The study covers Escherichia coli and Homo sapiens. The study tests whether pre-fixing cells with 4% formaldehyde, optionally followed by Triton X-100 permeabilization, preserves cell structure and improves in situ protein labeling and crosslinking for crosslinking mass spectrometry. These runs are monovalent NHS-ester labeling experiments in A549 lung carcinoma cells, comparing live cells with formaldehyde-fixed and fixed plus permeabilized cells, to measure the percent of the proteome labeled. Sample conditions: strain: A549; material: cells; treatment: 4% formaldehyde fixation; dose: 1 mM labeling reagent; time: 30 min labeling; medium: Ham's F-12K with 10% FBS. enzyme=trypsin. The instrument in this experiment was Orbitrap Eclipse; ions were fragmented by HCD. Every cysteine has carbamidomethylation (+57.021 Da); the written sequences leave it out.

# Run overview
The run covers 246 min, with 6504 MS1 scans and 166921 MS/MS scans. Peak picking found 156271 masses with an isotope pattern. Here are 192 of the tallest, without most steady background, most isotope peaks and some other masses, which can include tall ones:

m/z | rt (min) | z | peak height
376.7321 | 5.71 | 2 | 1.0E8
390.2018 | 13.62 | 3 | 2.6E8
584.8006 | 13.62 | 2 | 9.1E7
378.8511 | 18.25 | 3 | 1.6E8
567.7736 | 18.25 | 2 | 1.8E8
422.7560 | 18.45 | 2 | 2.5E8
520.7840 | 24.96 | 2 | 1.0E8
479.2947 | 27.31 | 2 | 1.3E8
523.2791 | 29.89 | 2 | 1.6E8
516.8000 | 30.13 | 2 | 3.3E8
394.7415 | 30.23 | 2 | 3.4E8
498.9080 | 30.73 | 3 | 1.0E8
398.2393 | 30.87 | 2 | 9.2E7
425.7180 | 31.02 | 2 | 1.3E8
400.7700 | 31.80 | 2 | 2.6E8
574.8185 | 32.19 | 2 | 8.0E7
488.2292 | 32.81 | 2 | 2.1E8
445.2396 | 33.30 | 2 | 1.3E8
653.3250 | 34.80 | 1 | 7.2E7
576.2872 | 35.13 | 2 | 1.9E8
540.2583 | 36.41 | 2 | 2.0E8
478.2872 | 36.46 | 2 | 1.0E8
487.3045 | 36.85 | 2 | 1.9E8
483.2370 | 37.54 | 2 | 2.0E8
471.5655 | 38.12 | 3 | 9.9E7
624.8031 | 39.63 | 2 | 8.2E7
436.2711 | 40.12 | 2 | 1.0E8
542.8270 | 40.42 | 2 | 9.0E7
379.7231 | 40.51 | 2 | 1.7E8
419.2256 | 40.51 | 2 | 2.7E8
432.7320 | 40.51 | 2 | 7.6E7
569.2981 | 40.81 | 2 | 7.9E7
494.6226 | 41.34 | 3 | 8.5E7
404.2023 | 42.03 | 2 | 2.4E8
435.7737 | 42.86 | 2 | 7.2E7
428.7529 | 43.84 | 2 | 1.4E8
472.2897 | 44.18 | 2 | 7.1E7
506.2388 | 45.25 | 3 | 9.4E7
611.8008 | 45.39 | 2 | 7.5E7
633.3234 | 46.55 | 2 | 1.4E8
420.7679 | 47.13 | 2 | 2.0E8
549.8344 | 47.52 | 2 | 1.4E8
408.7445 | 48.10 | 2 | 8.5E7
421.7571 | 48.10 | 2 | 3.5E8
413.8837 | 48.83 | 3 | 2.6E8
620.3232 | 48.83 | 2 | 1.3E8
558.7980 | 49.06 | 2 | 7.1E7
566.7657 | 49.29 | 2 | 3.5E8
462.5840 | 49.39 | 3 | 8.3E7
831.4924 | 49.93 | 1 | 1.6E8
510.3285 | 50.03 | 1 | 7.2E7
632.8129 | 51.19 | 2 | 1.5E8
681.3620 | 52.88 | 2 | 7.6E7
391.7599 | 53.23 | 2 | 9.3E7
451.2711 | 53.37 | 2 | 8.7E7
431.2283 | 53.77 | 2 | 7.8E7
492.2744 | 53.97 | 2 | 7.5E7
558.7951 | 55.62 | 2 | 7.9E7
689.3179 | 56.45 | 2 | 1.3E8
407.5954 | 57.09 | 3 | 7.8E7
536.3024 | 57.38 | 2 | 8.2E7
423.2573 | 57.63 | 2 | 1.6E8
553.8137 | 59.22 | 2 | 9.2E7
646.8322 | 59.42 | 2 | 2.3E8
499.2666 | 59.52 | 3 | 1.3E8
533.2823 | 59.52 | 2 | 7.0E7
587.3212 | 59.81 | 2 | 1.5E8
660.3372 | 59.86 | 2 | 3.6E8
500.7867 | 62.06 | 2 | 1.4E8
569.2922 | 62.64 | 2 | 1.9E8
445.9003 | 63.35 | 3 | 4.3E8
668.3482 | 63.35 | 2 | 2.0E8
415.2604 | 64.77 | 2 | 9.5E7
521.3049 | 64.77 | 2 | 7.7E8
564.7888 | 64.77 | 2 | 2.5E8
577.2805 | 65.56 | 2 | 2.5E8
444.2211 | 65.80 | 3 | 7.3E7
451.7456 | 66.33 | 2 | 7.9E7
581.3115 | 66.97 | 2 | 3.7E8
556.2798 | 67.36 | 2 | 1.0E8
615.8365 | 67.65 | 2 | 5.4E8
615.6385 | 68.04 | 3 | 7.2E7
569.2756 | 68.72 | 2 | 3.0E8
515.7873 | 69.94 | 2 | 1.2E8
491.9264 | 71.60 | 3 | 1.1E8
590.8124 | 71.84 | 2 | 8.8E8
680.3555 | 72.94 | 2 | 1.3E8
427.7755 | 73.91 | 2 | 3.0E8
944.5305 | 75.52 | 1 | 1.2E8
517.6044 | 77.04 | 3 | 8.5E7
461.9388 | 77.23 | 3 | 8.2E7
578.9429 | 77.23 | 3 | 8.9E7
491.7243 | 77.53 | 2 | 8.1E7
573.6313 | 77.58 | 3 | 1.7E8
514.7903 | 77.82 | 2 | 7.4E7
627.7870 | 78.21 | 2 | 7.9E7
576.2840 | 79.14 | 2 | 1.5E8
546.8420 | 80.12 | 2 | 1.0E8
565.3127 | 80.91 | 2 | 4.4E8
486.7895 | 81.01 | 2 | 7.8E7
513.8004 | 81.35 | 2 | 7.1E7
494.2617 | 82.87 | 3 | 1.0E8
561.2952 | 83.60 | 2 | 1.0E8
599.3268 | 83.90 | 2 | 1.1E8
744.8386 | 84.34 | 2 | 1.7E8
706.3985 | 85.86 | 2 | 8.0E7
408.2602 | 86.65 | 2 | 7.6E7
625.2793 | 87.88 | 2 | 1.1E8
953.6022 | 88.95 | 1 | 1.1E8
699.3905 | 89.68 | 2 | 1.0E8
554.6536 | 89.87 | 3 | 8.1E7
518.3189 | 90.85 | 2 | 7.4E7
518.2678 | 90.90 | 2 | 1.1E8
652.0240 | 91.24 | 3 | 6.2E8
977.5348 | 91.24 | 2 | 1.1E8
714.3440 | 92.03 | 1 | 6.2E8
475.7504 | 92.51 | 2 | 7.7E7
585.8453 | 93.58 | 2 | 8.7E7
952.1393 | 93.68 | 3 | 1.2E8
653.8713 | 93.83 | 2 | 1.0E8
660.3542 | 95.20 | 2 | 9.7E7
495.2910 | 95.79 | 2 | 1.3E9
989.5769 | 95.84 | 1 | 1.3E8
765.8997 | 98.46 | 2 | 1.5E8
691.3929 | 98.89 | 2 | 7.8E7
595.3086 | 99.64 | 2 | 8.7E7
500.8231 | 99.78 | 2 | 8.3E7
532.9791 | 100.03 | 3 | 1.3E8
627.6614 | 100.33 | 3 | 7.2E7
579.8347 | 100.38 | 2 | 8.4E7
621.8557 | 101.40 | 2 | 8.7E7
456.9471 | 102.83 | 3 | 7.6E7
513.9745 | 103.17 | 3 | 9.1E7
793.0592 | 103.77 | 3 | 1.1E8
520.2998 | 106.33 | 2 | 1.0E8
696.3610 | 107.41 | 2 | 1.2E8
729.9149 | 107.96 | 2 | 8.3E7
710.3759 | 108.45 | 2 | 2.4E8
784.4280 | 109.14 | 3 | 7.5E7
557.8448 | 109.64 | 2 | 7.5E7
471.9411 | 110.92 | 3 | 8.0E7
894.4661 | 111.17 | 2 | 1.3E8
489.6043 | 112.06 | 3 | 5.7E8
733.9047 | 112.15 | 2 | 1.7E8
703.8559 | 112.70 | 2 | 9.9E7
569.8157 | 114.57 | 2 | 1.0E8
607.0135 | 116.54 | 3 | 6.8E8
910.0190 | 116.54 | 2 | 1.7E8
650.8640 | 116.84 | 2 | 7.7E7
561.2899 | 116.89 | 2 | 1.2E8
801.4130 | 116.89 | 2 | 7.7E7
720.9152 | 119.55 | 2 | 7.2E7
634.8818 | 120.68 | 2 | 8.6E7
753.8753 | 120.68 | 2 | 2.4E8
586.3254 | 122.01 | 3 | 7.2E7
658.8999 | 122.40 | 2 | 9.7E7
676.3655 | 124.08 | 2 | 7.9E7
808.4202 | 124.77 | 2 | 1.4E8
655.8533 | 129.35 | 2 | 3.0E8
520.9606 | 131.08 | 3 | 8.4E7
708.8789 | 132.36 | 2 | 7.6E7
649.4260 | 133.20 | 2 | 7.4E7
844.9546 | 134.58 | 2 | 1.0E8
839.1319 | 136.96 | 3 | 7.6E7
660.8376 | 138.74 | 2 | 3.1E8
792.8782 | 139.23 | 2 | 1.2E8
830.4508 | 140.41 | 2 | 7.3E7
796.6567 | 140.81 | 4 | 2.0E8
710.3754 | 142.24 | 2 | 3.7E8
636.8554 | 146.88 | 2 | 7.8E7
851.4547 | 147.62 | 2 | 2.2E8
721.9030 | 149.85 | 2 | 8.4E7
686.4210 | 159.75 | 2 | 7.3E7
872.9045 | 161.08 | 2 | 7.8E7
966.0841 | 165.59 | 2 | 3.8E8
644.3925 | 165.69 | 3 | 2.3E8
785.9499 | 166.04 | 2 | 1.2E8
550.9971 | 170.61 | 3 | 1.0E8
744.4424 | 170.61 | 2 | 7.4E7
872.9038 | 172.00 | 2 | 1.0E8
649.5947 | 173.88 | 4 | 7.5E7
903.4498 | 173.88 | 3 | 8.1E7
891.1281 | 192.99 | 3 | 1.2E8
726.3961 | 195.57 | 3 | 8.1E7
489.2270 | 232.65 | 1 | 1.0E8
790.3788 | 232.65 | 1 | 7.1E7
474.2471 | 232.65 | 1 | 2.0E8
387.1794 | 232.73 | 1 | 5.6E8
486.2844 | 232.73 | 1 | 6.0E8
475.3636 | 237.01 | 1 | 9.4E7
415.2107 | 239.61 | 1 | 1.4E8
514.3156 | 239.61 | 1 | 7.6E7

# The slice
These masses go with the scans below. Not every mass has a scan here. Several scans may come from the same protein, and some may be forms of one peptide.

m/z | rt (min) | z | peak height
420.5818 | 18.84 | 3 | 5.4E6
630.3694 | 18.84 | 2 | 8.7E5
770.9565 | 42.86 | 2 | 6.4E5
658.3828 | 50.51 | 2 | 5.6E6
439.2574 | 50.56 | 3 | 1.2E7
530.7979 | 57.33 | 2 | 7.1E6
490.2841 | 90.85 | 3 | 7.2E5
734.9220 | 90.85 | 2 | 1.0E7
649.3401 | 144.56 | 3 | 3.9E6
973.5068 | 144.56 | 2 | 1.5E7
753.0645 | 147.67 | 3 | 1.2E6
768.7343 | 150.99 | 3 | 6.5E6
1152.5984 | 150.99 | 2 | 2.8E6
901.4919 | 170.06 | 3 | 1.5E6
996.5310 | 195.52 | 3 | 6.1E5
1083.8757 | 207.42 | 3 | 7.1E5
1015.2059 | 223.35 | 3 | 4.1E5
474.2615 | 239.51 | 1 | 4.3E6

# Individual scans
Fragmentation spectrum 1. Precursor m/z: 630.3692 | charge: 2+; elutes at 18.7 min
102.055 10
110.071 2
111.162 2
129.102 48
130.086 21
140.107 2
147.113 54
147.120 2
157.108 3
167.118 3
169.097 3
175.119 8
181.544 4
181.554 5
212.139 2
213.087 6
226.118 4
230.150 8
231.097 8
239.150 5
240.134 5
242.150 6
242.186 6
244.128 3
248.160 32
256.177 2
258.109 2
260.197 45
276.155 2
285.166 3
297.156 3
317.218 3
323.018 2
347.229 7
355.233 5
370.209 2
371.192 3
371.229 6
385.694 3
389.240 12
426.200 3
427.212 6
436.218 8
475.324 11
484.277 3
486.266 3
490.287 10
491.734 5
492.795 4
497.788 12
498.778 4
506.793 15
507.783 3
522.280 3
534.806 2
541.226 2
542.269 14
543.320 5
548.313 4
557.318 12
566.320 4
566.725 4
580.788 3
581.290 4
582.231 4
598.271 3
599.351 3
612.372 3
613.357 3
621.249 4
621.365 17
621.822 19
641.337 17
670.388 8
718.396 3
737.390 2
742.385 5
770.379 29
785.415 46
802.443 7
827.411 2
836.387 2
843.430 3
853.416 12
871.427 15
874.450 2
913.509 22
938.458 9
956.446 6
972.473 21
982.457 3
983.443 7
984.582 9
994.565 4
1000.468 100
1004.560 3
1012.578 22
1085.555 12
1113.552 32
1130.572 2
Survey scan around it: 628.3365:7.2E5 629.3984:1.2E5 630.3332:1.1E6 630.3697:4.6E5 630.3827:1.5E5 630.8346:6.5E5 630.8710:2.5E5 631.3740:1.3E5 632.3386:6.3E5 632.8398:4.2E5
Annotation: 147.113 = y1, 248.160 = y2, 347.229 = y3, 475.324 = y4, 1004.560 = y9, 256.177 = b2, 486.266 = b4, 599.351 = b5, 670.388 = b6, 785.415 = b7, 913.509 = b8, 1012.578 = b9, 506.793 = b9^2, 557.318 = b10^2, 129.102 = y1-H2O, 130.086 = y1-NH3, 230.150 = y2-H2O, 239.150 = b2-NH3, 994.565 = b9-H2O, 497.788 = b9-H2O^2, 548.313 = b10-H2O^2, 984.582 = a9, 621.365 = prec-H2O^2, 102.055 = E immonium
Suggested sequence: VRTELADKVTK
How sure: 99%
Could also be: n/a

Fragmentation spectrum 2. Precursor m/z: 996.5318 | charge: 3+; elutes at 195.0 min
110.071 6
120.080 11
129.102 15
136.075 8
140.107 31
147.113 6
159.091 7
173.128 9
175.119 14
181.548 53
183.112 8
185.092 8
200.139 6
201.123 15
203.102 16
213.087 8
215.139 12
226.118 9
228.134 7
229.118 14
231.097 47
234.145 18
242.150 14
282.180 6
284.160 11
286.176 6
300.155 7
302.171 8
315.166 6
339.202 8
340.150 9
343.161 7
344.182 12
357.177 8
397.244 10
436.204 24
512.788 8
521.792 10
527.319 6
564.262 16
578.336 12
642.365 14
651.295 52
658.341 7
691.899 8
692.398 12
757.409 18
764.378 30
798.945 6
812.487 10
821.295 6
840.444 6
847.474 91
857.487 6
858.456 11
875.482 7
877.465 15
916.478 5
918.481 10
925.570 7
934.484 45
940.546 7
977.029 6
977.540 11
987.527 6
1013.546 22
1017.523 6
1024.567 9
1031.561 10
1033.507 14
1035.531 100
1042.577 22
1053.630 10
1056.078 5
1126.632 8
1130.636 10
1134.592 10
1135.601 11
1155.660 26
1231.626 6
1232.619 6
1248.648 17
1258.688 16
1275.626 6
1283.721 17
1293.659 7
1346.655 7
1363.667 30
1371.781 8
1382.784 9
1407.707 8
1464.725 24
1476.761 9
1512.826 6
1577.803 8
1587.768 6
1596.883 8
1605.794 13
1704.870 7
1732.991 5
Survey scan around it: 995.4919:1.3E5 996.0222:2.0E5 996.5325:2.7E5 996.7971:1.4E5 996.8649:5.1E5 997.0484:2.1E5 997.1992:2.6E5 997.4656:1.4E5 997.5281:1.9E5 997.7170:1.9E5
Annotation: 147.113 = y1, 234.145 = y2, 436.204 = y4, 564.262 = y5, 651.295 = y6, 764.378 = y7, 877.465 = y8, 934.484 = y9, 1035.531 = y10, 1134.592 = y11, 1248.648 = y12, 1363.667 = y13, 1476.761 = y14, 1605.794 = y15, 1704.870 = y16, 231.097 = b2, 344.182 = b3, 658.341 = b6, 757.409 = b7, 858.456 = b8, 1042.577 = b9, 521.792 = b9^2, 1155.660 = b10, 578.336 = b10^2, 1283.721 = b11, 642.365 = b11^2, 1382.784 = b12, 691.899 = b12^2, 977.029 = b17^2, 129.102 = y1-H2O, 916.478 = y9-H2O, 1017.523 = y10-H2O, 1231.626 = y12-NH3, 1346.655 = y13-NH3, 213.087 = b2-H2O, 840.444 = b8-H2O, 1024.567 = b9-H2O, 512.788 = b9-H2O^2, 203.102 = a2, 173.128 = int. VT-CO, 183.112 = int. VT-H2O, 200.139 = int. QV-CO, 201.123 = int. VT, 228.134 = int. QV, 229.118 = int. VE, 242.150 = int. LQ, 286.176 = int. TK(+56.03), 300.155 = int. LAD, 315.166 = int. ADK, 343.161 = int. LDN, 357.177 = int. QVE, 527.319 = int. TK(+56.03)LQ, 692.398 = b12^2 13C, 1135.601 = y11 13C
Suggested sequence: TELADKVTK(+56.03)LQVELDNVTGLLSQSDSK
How sure: 90%
Could also be: n/a

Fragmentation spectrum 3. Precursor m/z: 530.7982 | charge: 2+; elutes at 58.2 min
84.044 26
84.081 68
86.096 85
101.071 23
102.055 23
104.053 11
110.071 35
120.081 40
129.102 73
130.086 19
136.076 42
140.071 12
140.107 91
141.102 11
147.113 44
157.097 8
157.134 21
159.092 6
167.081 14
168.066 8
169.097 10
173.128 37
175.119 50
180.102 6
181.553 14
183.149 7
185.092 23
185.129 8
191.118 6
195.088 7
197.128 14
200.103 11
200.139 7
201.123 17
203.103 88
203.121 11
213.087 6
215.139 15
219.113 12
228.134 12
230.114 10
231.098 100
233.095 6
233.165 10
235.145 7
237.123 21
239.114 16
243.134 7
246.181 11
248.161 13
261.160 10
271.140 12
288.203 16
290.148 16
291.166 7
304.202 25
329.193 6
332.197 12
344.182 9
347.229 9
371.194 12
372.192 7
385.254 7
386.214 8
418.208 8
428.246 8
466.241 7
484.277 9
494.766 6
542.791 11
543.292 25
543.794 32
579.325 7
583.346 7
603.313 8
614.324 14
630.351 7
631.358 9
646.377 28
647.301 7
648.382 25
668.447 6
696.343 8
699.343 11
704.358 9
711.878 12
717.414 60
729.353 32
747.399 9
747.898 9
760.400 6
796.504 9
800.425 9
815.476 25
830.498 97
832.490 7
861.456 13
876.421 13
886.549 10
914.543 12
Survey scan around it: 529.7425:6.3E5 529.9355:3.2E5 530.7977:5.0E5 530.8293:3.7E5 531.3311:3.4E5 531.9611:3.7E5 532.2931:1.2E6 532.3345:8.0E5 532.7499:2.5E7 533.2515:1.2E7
Against scan 2, this peptide measures about 1926.99 Da lighter. Recurring here: scan 2's b2, b3 and y1.
Annotation: 147.113 = y1, 248.161 = y2, 347.229 = y3, 646.377 = y5, 717.414 = y6, 830.498 = y7, 231.098 = b2, 344.182 = b3, 129.102 = y1-H2O, 130.086 = y1-NH3, 213.087 = b2-H2O, 203.103 = a2, 371.194 = int. ADK(+56.03), 484.277 = int. LADK(+56.03), 84.044 = E-H2O immonium, 84.081 = K-NH3 immonium, 86.096 = L/I immonium, 102.055 = E immonium
Suggested sequence: TELADK(+56.03)VTK
How sure: 90%
Could also be: n/a

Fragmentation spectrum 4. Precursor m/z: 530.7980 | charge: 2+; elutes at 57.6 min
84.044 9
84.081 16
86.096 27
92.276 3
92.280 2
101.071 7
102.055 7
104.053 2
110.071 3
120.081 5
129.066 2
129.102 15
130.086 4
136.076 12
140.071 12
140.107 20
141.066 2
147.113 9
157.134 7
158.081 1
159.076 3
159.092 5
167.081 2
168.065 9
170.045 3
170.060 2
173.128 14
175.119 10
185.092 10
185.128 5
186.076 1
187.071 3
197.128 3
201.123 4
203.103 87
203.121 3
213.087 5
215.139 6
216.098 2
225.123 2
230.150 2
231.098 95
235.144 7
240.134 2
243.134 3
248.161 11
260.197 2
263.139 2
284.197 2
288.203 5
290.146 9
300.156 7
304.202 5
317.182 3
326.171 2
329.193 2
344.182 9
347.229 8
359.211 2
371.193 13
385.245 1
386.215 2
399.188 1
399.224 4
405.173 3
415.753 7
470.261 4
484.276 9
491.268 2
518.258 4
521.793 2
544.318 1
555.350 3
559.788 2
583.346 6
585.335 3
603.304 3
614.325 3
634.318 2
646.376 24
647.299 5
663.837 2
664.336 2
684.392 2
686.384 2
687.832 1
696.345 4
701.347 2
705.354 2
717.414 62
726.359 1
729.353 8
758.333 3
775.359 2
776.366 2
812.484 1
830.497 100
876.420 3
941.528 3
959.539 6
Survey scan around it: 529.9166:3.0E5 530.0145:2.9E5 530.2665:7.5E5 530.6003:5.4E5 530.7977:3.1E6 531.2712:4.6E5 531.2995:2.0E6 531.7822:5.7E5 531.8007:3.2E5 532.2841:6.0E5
The same precursor as scan 3. Shared peaks include that scan's b2, b3, y1, y2, y3, y5, y6 and y7.
Annotation: 147.113 = y1, 248.161 = y2, 347.229 = y3, 646.376 = y5, 717.414 = y6, 359.211 = y6^2, 830.497 = y7, 415.753 = y7^2, 959.539 = y8, 231.098 = b2, 344.182 = b3, 129.102 = y1-H2O, 130.086 = y1-NH3, 230.150 = y2-H2O, 812.484 = y7-H2O, 941.528 = y8-H2O, 213.087 = b2-H2O, 326.171 = b3-H2O, 203.103 = a2, 521.793 = prec-H2O^2, 157.134 = int. LA-CO, 159.076 = int. AD-CO, 173.128 = int. VT-CO, 185.128 = int. LA, 187.071 = int. AD, 201.123 = int. VT, 215.139 = int. EL-CO, 225.123 = int. EL-H2O, 243.134 = int. EL, 284.197 = int. K(+56.03)V, 300.156 = int. DK(+56.03), 371.193 = int. ADK(+56.03), 385.245 = int. K(+56.03)VT, 399.224 = int. DK(+56.03)V, 470.261 = int. ADK(+56.03)V, 484.276 = int. LADK(+56.03), 84.044 = E-H2O immonium, 84.081 = K-NH3 immonium, 86.096 = L/I immonium, 102.055 = E immonium
Suggested sequence: TELADK(+56.03)VTK
How sure: 90%
Could also be: n/a

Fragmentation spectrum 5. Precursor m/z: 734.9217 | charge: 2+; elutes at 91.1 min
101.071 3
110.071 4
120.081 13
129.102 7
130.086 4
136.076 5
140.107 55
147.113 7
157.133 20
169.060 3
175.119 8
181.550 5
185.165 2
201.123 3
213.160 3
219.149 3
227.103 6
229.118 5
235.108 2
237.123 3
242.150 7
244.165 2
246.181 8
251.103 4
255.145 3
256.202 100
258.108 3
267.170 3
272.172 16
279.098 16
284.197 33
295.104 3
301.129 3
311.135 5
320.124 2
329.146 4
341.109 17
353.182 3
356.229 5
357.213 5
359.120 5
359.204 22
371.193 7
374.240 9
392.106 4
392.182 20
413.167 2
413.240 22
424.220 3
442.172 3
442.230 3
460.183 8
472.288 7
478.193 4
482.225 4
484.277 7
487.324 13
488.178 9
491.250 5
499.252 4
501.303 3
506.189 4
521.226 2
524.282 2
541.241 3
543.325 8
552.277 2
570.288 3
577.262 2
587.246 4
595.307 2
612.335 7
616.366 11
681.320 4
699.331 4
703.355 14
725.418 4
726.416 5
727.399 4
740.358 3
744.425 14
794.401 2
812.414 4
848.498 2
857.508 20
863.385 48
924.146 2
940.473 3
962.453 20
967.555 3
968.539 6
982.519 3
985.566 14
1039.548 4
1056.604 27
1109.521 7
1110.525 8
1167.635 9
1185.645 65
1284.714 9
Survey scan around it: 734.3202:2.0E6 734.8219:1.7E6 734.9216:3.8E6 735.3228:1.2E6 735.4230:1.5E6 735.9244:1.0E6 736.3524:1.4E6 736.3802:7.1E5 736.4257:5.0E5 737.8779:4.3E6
Annotation: 147.113 = y1, 246.181 = y2, 374.240 = y3, 487.324 = y4, 616.366 = y5, 744.425 = y6, 857.508 = y7, 985.566 = y8, 1056.604 = y9, 1185.645 = y10, 1284.714 = y11, 284.197 = b2, 413.240 = b3, 484.277 = b4, 612.335 = b5, 725.418 = b6, 982.519 = b8, 129.102 = y1-H2O, 130.086 = y1-NH3, 356.229 = y3-H2O, 357.213 = y3-NH3, 727.399 = y6-NH3, 967.555 = y8-H2O, 968.539 = y8-NH3, 1167.635 = y10-H2O, 267.170 = b2-NH3, 595.307 = b5-NH3, 157.133 = a1, 256.202 = a2, 201.123 = int. VE-CO, 229.118 = int. VE, 242.150 = int. QL, 258.108 = int. QE, 311.135 = int. EAQ-H2O, 329.146 = int. EAQ, 353.182 = int. LQE-H2O, 371.193 = int. LQE, 442.230 = int. EAQL, 499.252 = int. QLQE, 101.071 = Q immonium
Suggested sequence: K(+56.03)VEAQLQELQVK
How sure: 90%
Could also be: n/a

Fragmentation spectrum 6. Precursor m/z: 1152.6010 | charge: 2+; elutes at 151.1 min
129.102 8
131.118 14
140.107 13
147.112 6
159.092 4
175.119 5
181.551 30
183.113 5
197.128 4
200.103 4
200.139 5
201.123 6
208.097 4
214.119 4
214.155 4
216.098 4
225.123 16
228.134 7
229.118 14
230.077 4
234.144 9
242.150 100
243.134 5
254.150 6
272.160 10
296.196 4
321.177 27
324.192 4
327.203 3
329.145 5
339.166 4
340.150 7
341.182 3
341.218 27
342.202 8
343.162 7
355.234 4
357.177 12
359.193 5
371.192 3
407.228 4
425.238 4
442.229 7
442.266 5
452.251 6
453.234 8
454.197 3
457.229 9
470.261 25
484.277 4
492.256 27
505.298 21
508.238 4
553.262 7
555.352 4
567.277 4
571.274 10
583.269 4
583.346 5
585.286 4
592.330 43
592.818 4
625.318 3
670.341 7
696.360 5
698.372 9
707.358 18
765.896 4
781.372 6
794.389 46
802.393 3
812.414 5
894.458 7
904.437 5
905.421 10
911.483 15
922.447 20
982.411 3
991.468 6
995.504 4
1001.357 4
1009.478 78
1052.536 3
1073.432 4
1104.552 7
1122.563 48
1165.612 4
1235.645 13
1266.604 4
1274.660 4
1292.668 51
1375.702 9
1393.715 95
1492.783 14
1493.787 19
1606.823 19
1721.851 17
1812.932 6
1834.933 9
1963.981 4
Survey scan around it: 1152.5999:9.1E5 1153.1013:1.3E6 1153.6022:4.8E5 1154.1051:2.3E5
Annotation: 147.112 = y1, 234.144 = y2, 321.177 = y3, 505.298 = y4, 592.330 = y5, 707.358 = y6, 794.389 = y7, 922.447 = y8, 1009.478 = y9, 1122.563 = y10, 1235.645 = y11, 1292.668 = y12, 1393.715 = y13, 1492.783 = y14, 1606.823 = y15, 1721.851 = y16, 1834.933 = y17, 1963.981 = y18, 242.150 = b2, 341.218 = b3, 470.261 = b4, 583.346 = b5, 698.372 = b6, 812.414 = b7, 911.483 = b8, 129.102 = y1-H2O, 904.437 = y8-H2O, 905.421 = y8-NH3, 991.468 = y9-H2O, 1104.552 = y10-H2O, 1274.660 = y12-H2O, 1375.702 = y13-H2O, 225.123 = b2-NH3, 324.192 = b3-NH3, 452.251 = b4-H2O, 453.234 = b4-NH3, 894.458 = b8-NH3, 995.504 = b9-NH3, 1165.612 = b11-NH3, 1493.787 = b14-NH3, 214.155 = a2, 442.266 = a4, 555.352 = a5, 183.113 = int. VT-H2O, 200.139 = int. QV-CO, 201.123 = int. VT, 214.119 = int. NV, 216.098 = int. SQ, 228.134 = int. QV, 229.118 = int. VE, 230.077 = int. DN, 243.134 = int. EL, 254.150 = int. SK(+56.03)-H2O, 272.160 = int. SK(+56.03), 329.145 = int. DNV, 339.166 = int. QVE-H2O, 341.182 = int. SK(+56.03)S-H2O, 342.202 = int. VEL, 343.162 = int. LDN, 357.177 = int. QVE, 359.193 = int. SK(+56.03)S, 442.229 = int. LDNV, 457.229 = int. VELD
Suggested sequence: LQVELDNVTGLLSQSDSK(+56.03)SSK
How sure: 90%
Could also be: n/a

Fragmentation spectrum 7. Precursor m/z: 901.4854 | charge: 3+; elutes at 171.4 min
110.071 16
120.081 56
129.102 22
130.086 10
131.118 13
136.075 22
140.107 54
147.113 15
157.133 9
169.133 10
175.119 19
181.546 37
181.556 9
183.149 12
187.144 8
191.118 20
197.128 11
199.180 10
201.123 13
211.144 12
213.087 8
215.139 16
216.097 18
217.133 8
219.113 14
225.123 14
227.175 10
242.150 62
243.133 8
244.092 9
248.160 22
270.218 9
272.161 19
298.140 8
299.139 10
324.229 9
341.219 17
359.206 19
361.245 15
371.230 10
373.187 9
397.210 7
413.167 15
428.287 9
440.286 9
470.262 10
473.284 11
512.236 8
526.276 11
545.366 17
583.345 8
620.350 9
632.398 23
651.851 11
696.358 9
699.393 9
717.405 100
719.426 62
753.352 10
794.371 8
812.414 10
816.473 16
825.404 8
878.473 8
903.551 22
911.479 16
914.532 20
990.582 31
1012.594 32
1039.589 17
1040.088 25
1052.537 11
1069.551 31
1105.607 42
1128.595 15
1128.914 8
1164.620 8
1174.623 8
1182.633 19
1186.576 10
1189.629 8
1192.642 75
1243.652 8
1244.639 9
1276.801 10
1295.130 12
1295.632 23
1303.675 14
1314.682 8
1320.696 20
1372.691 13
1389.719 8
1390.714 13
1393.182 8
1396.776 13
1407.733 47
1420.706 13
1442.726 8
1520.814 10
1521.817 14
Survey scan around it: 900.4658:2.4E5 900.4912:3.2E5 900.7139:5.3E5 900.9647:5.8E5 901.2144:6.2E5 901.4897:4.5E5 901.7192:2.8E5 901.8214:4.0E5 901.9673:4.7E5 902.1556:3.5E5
Relative to scan 6, the neutral mass is about 398.25 Da heavier. The peaks in common include scan 6's b2, b3, b4, b5, b7, b8 and y1. Moved by the same mass: that scan's y2 to 632.398 (y5 here), y3 to 719.426 (y6 here), y4 to 903.551 (y7 here), y5 to 990.582 (y8 here), y6 to 1105.607 (y9 here).
Annotation: 147.113 = y1, 248.160 = y2, 361.245 = y3, 545.366 = y4, 632.398 = y5, 719.426 = y6, 903.551 = y7, 990.582 = y8, 1105.607 = y9, 1192.642 = y10, 1320.696 = y11, 1407.733 = y12, 1520.814 = y13, 242.150 = b2, 341.219 = b3, 470.262 = b4, 583.345 = b5, 812.414 = b7, 911.479 = b8, 1069.551 = b10, 1182.633 = b11, 129.102 = y1-H2O, 130.086 = y1-NH3, 1174.623 = y10-H2O, 1303.675 = y11-NH3, 651.851 = y11-H2O^2, 1389.719 = y12-H2O, 1390.714 = y12-NH3, 225.123 = b2-NH3, 1164.620 = b11-H2O, 272.161 = int. TGL, 371.230 = int. VTGL, 1521.817 = y13 13C
Suggested sequence: LQVELDNVTGLLSQSDSK(+56.03)SSK(+56.03)LTK
How sure: 90%
Could also be: n/a

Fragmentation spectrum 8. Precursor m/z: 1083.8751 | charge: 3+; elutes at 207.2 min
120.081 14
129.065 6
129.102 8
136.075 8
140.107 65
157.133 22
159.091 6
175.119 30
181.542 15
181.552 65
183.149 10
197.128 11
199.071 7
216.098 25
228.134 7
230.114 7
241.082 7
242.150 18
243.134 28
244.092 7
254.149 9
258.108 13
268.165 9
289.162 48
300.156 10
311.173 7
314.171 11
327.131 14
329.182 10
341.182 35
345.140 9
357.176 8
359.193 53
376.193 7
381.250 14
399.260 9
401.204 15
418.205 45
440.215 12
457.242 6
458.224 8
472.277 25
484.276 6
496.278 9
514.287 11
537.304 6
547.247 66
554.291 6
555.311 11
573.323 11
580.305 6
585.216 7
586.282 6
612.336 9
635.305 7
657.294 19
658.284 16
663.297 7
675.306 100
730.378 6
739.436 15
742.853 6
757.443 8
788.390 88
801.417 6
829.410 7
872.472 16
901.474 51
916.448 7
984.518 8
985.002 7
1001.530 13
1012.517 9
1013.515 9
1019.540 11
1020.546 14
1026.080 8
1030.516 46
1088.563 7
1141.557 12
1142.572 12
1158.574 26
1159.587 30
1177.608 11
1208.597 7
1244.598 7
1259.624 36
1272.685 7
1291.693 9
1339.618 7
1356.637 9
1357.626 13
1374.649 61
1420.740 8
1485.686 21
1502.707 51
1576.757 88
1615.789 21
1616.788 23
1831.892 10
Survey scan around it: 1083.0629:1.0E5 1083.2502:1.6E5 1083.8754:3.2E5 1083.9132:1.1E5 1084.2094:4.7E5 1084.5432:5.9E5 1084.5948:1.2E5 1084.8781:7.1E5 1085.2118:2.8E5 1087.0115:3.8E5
Annotation: 175.119 = y1, 289.162 = y2, 418.205 = y3, 547.247 = y4, 675.306 = y5, 788.390 = y6, 901.474 = y7, 1030.516 = y8, 1158.574 = y9, 1259.624 = y10, 1374.649 = y11, 1502.707 = y12, 1615.789 = y13, 359.193 = b3, 472.277 = b4, 573.323 = b5, 757.443 = b6, 872.472 = b7, 1019.540 = b8, 1177.608 = b10, 657.294 = y5-H2O, 658.284 = y5-NH3, 1141.557 = y9-NH3, 1356.637 = y11-H2O, 1357.626 = y11-NH3, 1485.686 = y12-NH3, 742.853 = y12-H2O^2, 341.182 = b3-H2O, 555.311 = b5-H2O, 739.436 = b6-H2O, 1001.530 = b8-H2O, 1088.563 = b9-H2O, 580.305 = b10-H2O^2, 1272.685 = b11-H2O, 216.098 = int. SQ, 230.114 = int. TQ, 242.150 = int. QL, 243.134 = int. LE, 244.092 = int. QD, 258.108 = int. QE, 300.156 = int. K(+56.03)D, 311.173 = int. SQL-H2O, 314.171 = int. ALE, 327.131 = int. ESQ-H2O, 329.182 = int. SQL, 345.140 = int. ESQ, 357.176 = int. LQD, 381.250 = int. K(+56.03)LT-H2O, 399.260 = int. K(+56.03)LT, 401.204 = int. TK(+56.03)D, 457.242 = int. SQLQ, 458.224 = int. LESQ, 484.276 = int. QELL, 514.287 = int. LTK(+56.03)D, 120.081 = F immonium, 1020.546 = b8 13C, 1159.587 = y9 13C, 1616.788 = y13 13C
Suggested sequence: SSK(+56.03)LTK(+56.03)DFSALESQLQDTQELLQEENR
How sure: 90%
Could also be: n/a

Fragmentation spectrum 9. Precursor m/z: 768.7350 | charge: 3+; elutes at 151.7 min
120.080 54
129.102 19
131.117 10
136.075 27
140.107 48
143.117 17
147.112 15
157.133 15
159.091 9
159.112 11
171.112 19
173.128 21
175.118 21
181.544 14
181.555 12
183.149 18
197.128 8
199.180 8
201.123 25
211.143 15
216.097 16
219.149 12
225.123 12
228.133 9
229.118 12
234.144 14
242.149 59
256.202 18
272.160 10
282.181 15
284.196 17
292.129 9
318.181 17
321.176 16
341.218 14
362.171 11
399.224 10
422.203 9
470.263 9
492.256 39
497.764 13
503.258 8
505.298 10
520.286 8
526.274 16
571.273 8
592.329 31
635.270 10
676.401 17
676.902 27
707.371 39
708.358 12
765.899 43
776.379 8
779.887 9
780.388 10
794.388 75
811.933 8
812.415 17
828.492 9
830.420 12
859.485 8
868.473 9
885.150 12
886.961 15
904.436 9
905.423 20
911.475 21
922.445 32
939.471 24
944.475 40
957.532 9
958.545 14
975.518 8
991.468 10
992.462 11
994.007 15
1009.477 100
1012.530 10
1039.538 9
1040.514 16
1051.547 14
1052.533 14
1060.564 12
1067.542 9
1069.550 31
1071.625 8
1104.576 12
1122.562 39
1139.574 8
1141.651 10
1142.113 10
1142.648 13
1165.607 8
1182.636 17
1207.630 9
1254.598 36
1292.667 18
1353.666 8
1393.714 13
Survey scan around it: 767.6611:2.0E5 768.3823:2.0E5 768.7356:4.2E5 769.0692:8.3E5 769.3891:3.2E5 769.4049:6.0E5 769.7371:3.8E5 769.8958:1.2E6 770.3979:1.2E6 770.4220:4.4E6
Same neutral mass as scan 6, at another charge. The peaks in common include scan 6's y4, y5, y7, y8, y9, y10, y12 and y13.
Annotation: 147.112 = y1, 234.144 = y2, 321.176 = y3, 505.298 = y4, 592.329 = y5, 794.388 = y7, 922.445 = y8, 1009.477 = y9, 1122.562 = y10, 1292.667 = y12, 1393.714 = y13, 242.149 = b2, 341.218 = b3, 470.263 = b4, 812.415 = b7, 911.475 = b8, 1012.530 = b9, 1069.550 = b10, 1182.636 = b11, 129.102 = y1-H2O, 776.379 = y7-H2O, 904.436 = y8-H2O, 905.423 = y8-NH3, 991.468 = y9-H2O, 225.123 = b2-NH3, 1051.547 = b10-H2O, 1052.533 = b10-NH3, 1165.607 = b11-NH3, 272.160 = int. TGL, 284.196 = int. GLL, 992.462 = y9-H2O 13C
Suggested sequence: LQVELDNVTGLLSQSDSK(+56.03)SSK
How sure: 90%
Could also be: n/a

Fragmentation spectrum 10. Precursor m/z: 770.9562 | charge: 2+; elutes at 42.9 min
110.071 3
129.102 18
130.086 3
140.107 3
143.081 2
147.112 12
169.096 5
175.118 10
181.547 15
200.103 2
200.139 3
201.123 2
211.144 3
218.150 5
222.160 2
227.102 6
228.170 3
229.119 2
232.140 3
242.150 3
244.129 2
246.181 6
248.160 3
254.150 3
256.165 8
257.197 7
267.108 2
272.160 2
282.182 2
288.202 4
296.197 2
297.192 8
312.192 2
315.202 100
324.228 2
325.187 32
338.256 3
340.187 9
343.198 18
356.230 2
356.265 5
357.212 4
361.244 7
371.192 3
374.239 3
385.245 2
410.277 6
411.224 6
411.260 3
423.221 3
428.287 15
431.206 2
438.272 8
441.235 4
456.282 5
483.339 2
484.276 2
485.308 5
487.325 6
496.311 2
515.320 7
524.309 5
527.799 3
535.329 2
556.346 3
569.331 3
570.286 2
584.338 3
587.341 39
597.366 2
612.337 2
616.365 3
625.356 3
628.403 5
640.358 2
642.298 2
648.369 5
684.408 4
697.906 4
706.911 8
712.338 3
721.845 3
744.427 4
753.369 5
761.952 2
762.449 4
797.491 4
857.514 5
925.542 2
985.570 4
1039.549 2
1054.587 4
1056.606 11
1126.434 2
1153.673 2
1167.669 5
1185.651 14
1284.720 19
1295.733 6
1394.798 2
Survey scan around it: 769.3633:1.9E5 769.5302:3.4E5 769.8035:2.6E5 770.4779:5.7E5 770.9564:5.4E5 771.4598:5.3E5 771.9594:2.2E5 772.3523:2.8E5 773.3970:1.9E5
Relative to scan 5, this peptide measures about 72.07 Da heavier. Recurring here: scan 5's y4, y5, y6, y7, y8, y9, y10 and y11. Shifted by that mass: that scan's b2 to 356.265 (b3 here), b3 to 485.308 (b4 here), b4 to 556.346 (b5 here), b5 to 684.408 (b6 here), b6 to 797.491 (b7 here).
Annotation: 147.112 = y1, 246.181 = y2, 374.239 = y3, 487.325 = y4, 616.365 = y5, 744.427 = y6, 857.514 = y7, 985.570 = y8, 1056.606 = y9, 1185.651 = y10, 1284.720 = y11, 706.911 = y12^2, 257.197 = b2, 356.265 = b3, 485.308 = b4, 556.346 = b5, 684.408 = b6, 797.491 = b7, 925.542 = b8, 1054.587 = b9, 527.799 = b9^2, 1167.669 = b10, 584.338 = b10^2, 1295.733 = b11, 648.369 = b11^2, 1394.798 = b12, 697.906 = b12^2, 129.102 = y1-H2O, 130.086 = y1-NH3, 228.170 = y2-H2O, 356.230 = y3-H2O, 357.212 = y3-NH3, 484.276 = y8-H2O^2, 338.256 = b3-H2O, 761.952 = prec-H2O^2, 762.449 = prec-NH3^2, 371.192 = int. LQE
Suggested sequence: KKVEAQLQELQVK
How sure: 99%
Could also be: n/a

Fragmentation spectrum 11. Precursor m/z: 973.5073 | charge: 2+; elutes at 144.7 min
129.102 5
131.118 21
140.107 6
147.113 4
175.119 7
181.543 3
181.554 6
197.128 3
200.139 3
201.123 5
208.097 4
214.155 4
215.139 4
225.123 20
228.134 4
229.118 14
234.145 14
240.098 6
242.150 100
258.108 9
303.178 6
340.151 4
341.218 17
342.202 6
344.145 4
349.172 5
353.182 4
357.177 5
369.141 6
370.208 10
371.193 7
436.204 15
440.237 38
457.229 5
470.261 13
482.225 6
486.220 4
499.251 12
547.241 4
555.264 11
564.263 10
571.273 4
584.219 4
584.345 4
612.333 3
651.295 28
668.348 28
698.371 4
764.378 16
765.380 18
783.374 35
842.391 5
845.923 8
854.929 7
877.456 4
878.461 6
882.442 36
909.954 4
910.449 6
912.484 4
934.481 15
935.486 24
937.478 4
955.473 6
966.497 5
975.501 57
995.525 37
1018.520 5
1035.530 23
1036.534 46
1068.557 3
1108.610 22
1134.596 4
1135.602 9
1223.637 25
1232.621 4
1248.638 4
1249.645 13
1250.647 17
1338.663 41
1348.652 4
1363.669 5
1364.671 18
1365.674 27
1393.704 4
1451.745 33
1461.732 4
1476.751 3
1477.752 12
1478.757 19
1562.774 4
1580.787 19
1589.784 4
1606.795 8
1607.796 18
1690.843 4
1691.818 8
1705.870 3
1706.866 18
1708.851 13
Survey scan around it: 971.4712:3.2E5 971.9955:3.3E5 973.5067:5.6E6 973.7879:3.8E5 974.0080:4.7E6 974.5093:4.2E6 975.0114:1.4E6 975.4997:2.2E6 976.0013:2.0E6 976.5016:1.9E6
Relative to scan 9, this peptide measures about 358.18 Da lighter. The peaks in common include that scan's b2, b3, b4, y1 and y2. Shifted by that mass: scan 9's y7 to 436.204 (y4 here), y8 to 564.263 (y5 here), y9 to 651.295 (y6 here), y10 to 764.378 (y7 here), y12 to 934.481 (y9 here).
Annotation: 147.113 = y1, 234.145 = y2, 349.172 = y3, 436.204 = y4, 564.263 = y5, 651.295 = y6, 764.378 = y7, 877.456 = y8, 934.481 = y9, 1035.530 = y10, 1134.596 = y11, 1248.638 = y12, 1363.669 = y13, 1476.751 = y14, 242.150 = b2, 341.218 = b3, 470.261 = b4, 698.371 = b6, 129.102 = y1-H2O, 547.241 = y5-NH3, 225.123 = b2-NH3, 214.155 = a2, 342.202 = int. VEL, 357.177 = int. QVE, 457.229 = int. VELD
Suggested sequence: LQVELDNVTGLLSQSDSK
How sure: 99%
Could also be: n/a

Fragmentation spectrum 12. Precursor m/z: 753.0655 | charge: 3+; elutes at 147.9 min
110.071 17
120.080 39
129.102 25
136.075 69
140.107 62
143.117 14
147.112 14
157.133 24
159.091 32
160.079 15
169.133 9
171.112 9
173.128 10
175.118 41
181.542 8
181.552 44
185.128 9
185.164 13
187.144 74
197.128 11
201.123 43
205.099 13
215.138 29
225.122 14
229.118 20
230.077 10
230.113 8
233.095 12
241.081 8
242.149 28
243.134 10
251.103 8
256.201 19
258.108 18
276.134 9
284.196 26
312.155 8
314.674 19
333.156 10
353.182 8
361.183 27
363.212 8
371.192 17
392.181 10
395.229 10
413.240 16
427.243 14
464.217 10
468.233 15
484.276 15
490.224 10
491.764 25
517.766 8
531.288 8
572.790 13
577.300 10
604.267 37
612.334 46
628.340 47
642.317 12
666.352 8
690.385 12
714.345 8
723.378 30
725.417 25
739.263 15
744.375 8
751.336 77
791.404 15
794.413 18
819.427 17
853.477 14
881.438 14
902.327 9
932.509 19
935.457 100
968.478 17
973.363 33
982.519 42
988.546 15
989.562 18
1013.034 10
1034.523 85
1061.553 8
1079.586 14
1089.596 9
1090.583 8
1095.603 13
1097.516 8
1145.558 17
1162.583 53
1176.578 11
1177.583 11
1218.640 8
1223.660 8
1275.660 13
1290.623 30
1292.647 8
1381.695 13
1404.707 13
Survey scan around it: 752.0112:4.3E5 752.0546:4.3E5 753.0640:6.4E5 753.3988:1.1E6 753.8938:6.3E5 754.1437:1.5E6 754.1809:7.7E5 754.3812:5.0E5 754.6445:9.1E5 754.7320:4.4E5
Against scan 5, the neutral mass is about 788.35 Da heavier. Shared peaks include that scan's b2, b3, b4, b5, b6 and b8. Shifted by that mass: scan 5's y1 to 935.457 (y7 here), y2 to 1034.523 (y8 here), y3 to 1162.583 (y9 here), y4 to 1275.660 (y10 here), y5 to 1404.707 (y11 here).
Annotation: 175.118 = y1, 361.183 = y3, 490.224 = y4, 604.267 = y5, 751.336 = y6, 935.457 = y7, 468.233 = y7^2, 1034.523 = y8, 517.766 = y8^2, 1162.583 = y9, 1275.660 = y10, 1404.707 = y11, 185.128 = b1, 284.196 = b2, 413.240 = b3, 484.276 = b4, 612.334 = b5, 725.417 = b6, 363.212 = b6^2, 853.477 = b7, 427.243 = b7^2, 982.519 = b8, 491.764 = b8^2, 1095.603 = b9, 1223.660 = b10, 1145.558 = y9-NH3, 572.790 = y9-H2O^2, 395.229 = b3-H2O, 157.133 = a1, 256.201 = a2, 201.123 = int. VE-CO, 215.138 = int. EL-CO, 225.122 = int. EL-H2O, 229.118 = int. VE, 230.113 = int. QE-CO, 242.149 = int. QL, 243.134 = int. EL, 258.108 = int. QE, 353.182 = int. LQE-H2O, 371.192 = int. LQE, 120.080 = F immonium
Suggested sequence: (+56.03)-KVEAQLQELQVK(+56.03)FNEGER
How sure: 60%
Could also be: K(+56.03)VEAQLQELQVK(+56.03)FNEGER (prob. 25%)

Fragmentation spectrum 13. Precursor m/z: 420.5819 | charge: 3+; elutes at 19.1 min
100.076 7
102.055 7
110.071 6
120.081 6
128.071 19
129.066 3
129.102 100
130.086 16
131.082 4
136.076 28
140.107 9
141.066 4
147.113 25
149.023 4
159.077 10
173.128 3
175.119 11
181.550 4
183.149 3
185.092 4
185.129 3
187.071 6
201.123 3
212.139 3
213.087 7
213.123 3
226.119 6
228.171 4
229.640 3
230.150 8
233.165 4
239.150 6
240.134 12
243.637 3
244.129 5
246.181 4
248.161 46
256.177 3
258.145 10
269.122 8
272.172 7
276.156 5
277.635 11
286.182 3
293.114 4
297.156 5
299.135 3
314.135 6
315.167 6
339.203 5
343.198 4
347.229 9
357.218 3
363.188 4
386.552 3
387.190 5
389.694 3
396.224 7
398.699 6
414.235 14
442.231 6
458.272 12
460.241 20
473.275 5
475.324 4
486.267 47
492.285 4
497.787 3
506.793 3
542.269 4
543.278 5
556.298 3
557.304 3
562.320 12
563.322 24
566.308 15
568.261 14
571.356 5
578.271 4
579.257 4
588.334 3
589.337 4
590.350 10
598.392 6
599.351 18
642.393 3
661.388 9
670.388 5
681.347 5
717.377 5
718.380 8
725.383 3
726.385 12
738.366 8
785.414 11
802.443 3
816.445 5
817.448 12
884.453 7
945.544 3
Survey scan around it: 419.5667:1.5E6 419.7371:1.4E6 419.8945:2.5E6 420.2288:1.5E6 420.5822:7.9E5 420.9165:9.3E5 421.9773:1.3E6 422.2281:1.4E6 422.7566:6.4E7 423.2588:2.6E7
Same neutral mass as scan 1, in a different charge state and at about the same time. The peaks in common include scan 1's b5, b6, b7, b9^2, y1, y2, y3 and y4.
Annotation: 147.113 = y1, 248.161 = y2, 347.229 = y3, 475.324 = y4, 590.350 = y5, 661.388 = y6, 256.177 = b2, 486.267 = b4, 243.637 = b4^2, 599.351 = b5, 670.388 = b6, 785.414 = b7, 506.793 = b9^2, 129.102 = y1-H2O, 130.086 = y1-NH3, 230.150 = y2-H2O, 239.150 = b2-NH3, 120.081 = b2-NH3^2, 497.787 = b9-H2O^2, 458.272 = a4, 571.356 = a5, 642.393 = a6, 315.167 = int. ADK, 343.198 = int. DKV, 414.235 = int. ADKV, 102.055 = E immonium
Suggested sequence: VRTELADKVTK
How sure: 99%
Could also be: n/a

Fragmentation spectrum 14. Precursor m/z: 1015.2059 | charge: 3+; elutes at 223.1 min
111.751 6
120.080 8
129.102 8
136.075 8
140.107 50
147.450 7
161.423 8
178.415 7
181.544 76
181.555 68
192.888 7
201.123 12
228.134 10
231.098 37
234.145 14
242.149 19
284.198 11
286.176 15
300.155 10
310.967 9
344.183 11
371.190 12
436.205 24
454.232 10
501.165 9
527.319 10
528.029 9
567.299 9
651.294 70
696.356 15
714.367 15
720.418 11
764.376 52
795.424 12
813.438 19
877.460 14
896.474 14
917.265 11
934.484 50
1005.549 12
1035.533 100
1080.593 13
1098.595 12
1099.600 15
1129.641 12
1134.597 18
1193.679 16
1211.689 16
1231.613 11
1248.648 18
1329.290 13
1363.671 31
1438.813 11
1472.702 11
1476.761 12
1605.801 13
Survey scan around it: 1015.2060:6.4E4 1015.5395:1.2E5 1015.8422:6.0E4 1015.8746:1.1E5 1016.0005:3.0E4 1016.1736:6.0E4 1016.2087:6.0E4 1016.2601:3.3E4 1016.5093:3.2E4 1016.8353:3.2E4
Against scan 2, the neutral mass is about 56.02 Da heavier. Shared peaks include that scan's y8, y9, y10, y11, y12, y13, y14 and y15. Shifted by that mass: that scan's b6 to 714.367, b7 to 813.438, b9 to 1098.595, b10 to 1211.689, b12 to 1438.813.
Annotation: 234.145 = y2, 436.205 = y4, 651.294 = y6, 764.376 = y7, 877.460 = y8, 934.484 = y9, 1035.533 = y10, 1134.597 = y11, 1248.648 = y12, 1363.671 = y13, 1476.761 = y14, 1605.801 = y15, 231.098 = b2, 344.183 = b3, 714.367 = b6, 813.438 = b7, 1098.595 = b9, 1211.689 = b10, 1438.813 = b12, 129.102 = y1-H2O, 1231.613 = y12-NH3, 696.356 = b6-H2O, 795.424 = b7-H2O, 896.474 = b8-H2O, 1080.593 = b9-H2O, 1193.679 = b10-H2O, 201.123 = int. VT, 228.134 = int. QV, 242.149 = int. LQ, 284.198 = int. K(+56.03)V, 286.176 = int. TK(+56.03), 300.155 = int. DK(+56.03), 371.190 = int. ADK(+56.03), 527.319 = int. TK(+56.03)LQ, 1099.600 = b9 13C
Suggested sequence: TELADK(+56.03)VTK(+56.03)LQVELDNVTGLLSQSDSK
How sure: 90%
Could also be: n/a

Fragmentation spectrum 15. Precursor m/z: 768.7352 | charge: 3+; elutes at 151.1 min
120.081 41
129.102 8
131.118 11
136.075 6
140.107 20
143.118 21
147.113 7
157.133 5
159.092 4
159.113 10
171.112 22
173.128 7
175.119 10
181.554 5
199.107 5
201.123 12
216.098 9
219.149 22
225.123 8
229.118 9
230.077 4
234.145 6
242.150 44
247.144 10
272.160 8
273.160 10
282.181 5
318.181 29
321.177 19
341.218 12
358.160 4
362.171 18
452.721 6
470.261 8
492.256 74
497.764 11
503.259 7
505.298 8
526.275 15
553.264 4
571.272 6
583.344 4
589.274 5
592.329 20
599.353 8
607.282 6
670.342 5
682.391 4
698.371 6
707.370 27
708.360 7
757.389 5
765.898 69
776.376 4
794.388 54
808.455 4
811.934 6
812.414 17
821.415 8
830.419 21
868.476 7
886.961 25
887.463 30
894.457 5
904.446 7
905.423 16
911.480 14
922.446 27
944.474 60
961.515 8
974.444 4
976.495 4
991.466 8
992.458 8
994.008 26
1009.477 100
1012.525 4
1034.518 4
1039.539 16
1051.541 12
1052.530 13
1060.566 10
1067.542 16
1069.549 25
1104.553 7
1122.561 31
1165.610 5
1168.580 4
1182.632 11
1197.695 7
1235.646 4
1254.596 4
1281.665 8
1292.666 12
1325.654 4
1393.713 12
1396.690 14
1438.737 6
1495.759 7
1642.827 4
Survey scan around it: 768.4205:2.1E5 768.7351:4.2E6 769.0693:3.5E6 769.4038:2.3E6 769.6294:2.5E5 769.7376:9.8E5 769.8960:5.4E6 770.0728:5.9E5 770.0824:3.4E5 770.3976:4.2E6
Same precursor as scan 9. Shared peaks include scan 9's y4, y5, y7, y8, y9, y10, y12 and y13.
Annotation: 147.113 = y1, 234.145 = y2, 321.177 = y3, 505.298 = y4, 592.329 = y5, 794.388 = y7, 922.446 = y8, 1009.477 = y9, 1122.561 = y10, 1235.646 = y11, 1292.666 = y12, 1393.713 = y13, 242.150 = b2, 341.218 = b3, 470.261 = b4, 583.344 = b5, 698.371 = b6, 812.414 = b7, 911.480 = b8, 1012.525 = b9, 1069.549 = b10, 1182.632 = b11, 129.102 = y1-H2O, 776.376 = y7-H2O, 905.423 = y8-NH3, 452.721 = y8-H2O^2, 991.466 = y9-H2O, 992.458 = y9-NH3, 1104.553 = y10-H2O, 225.123 = b2-NH3, 894.457 = b8-NH3, 1051.541 = b10-H2O, 1052.530 = b10-NH3, 1165.610 = b11-NH3, 143.118 = int. GL-CO, 171.112 = int. GL, 173.128 = int. VT-CO, 201.123 = int. VT, 216.098 = int. SQ, 229.118 = int. VE, 230.077 = int. DN, 272.160 = int. SK(+56.03), 358.160 = int. ELD
Suggested sequence: LQVELDNVTGLLSQSDSK(+56.03)SSK
How sure: 90%
Could also be: n/a

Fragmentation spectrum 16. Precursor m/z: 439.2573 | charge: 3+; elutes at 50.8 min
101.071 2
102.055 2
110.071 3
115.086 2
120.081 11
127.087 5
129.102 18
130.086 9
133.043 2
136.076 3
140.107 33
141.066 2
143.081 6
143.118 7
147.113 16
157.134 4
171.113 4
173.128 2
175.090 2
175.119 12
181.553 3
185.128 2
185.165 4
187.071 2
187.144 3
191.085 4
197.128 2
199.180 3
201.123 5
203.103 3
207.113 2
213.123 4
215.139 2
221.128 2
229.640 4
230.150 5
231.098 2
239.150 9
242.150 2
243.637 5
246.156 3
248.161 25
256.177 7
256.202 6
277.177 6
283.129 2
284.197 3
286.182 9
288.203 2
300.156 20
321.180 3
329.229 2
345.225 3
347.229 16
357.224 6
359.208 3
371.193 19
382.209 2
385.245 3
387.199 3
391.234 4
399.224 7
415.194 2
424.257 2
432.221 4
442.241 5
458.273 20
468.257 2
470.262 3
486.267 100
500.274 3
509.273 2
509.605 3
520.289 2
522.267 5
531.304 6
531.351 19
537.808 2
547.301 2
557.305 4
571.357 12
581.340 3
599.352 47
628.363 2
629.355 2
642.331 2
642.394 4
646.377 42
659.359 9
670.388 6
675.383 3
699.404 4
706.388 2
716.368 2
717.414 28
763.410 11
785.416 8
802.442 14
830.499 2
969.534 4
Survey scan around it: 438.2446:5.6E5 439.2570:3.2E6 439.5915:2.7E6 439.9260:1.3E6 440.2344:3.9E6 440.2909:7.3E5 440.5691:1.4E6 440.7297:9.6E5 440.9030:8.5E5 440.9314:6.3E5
Against scan 13, the neutral mass is about 56.03 Da heavier. Recurring here: scan 13's b4, b4^2, b5, b6, b7, y1, y2 and y3. Moved by the same mass: scan 13's y4 to 531.351, y5 to 646.377, y6 to 717.414.
Annotation: 147.113 = y1, 248.161 = y2, 347.229 = y3, 531.351 = y4, 646.377 = y5, 717.414 = y6, 359.208 = y6^2, 830.499 = y7, 256.177 = b2, 357.224 = b3, 486.267 = b4, 243.637 = b4^2, 599.352 = b5, 670.388 = b6, 785.416 = b7, 969.534 = b8, 129.102 = y1-H2O, 130.086 = y1-NH3, 230.150 = y2-H2O, 628.363 = y5-H2O, 629.355 = y5-NH3, 699.404 = y6-H2O, 239.150 = b2-NH3, 120.081 = b2-NH3^2, 468.257 = b4-H2O, 581.340 = b5-H2O, 329.229 = a3, 458.273 = a4, 571.357 = a5, 642.394 = a6, 157.134 = int. LA-CO, 173.128 = int. VT-CO, 185.128 = int. LA, 187.071 = int. AD, 201.123 = int. VT, 203.103 = int. TE-CO, 231.098 = int. TE, 256.202 = int. K(+56.03)V-CO, 284.197 = int. K(+56.03)V, 300.156 = int. DK(+56.03), 371.193 = int. ADK(+56.03), 385.245 = int. K(+56.03)VT, 387.199 = int. RTE, 399.224 = int. DK(+56.03)V, 470.262 = int. ADK(+56.03)V, 500.274 = int. DK(+56.03)VT, 102.055 = E immonium
Suggested sequence: VRTELADK(+56.03)VTK
How sure: 90%
Could also be: n/a

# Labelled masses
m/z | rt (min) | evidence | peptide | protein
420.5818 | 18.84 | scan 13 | VRTELADKVTK | MYH9
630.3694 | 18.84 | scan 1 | VRTELADKVTK | MYH9
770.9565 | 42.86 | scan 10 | KKVEAQLQELQVK | MYH9
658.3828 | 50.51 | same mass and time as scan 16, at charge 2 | VRTELADK(+56.03)VTK | MYH9
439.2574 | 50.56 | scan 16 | VRTELADK(+56.03)VTK | MYH9
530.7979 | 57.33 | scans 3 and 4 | TELADK(+56.03)VTK | MYH9
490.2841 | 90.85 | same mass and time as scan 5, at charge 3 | K(+56.03)VEAQLQELQVK | MYH9
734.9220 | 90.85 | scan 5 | K(+56.03)VEAQLQELQVK | MYH9
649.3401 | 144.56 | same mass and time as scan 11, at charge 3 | LQVELDNVTGLLSQSDSK | MYH9
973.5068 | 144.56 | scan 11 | LQVELDNVTGLLSQSDSK | MYH9
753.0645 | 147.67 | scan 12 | (+56.03)-KVEAQLQELQVK(+56.03)FNEGER (site uncertain) | MYH9
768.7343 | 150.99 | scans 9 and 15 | LQVELDNVTGLLSQSDSK(+56.03)SSK | MYH9
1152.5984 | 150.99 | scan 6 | LQVELDNVTGLLSQSDSK(+56.03)SSK | MYH9
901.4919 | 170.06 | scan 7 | LQVELDNVTGLLSQSDSK(+56.03)SSK(+56.03)LTK | MYH9
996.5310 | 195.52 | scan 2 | TELADKVTK(+56.03)LQVELDNVTGLLSQSDSK | MYH9
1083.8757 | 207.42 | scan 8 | SSK(+56.03)LTK(+56.03)DFSALESQLQDTQELLQEENR | MYH9
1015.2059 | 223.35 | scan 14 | TELADK(+56.03)VTK(+56.03)LQVELDNVTGLLSQSDSK | MYH9
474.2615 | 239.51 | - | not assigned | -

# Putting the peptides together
- Scans 1, 2, 3, 4, 5, 6, 7, 8, 9, 10, 11, 12, 13, 14, 15 and 16: 10 peptides of Myosin-9 (MYH9, P35579). These scans cover residues 1248-1322 of its 1960 residues.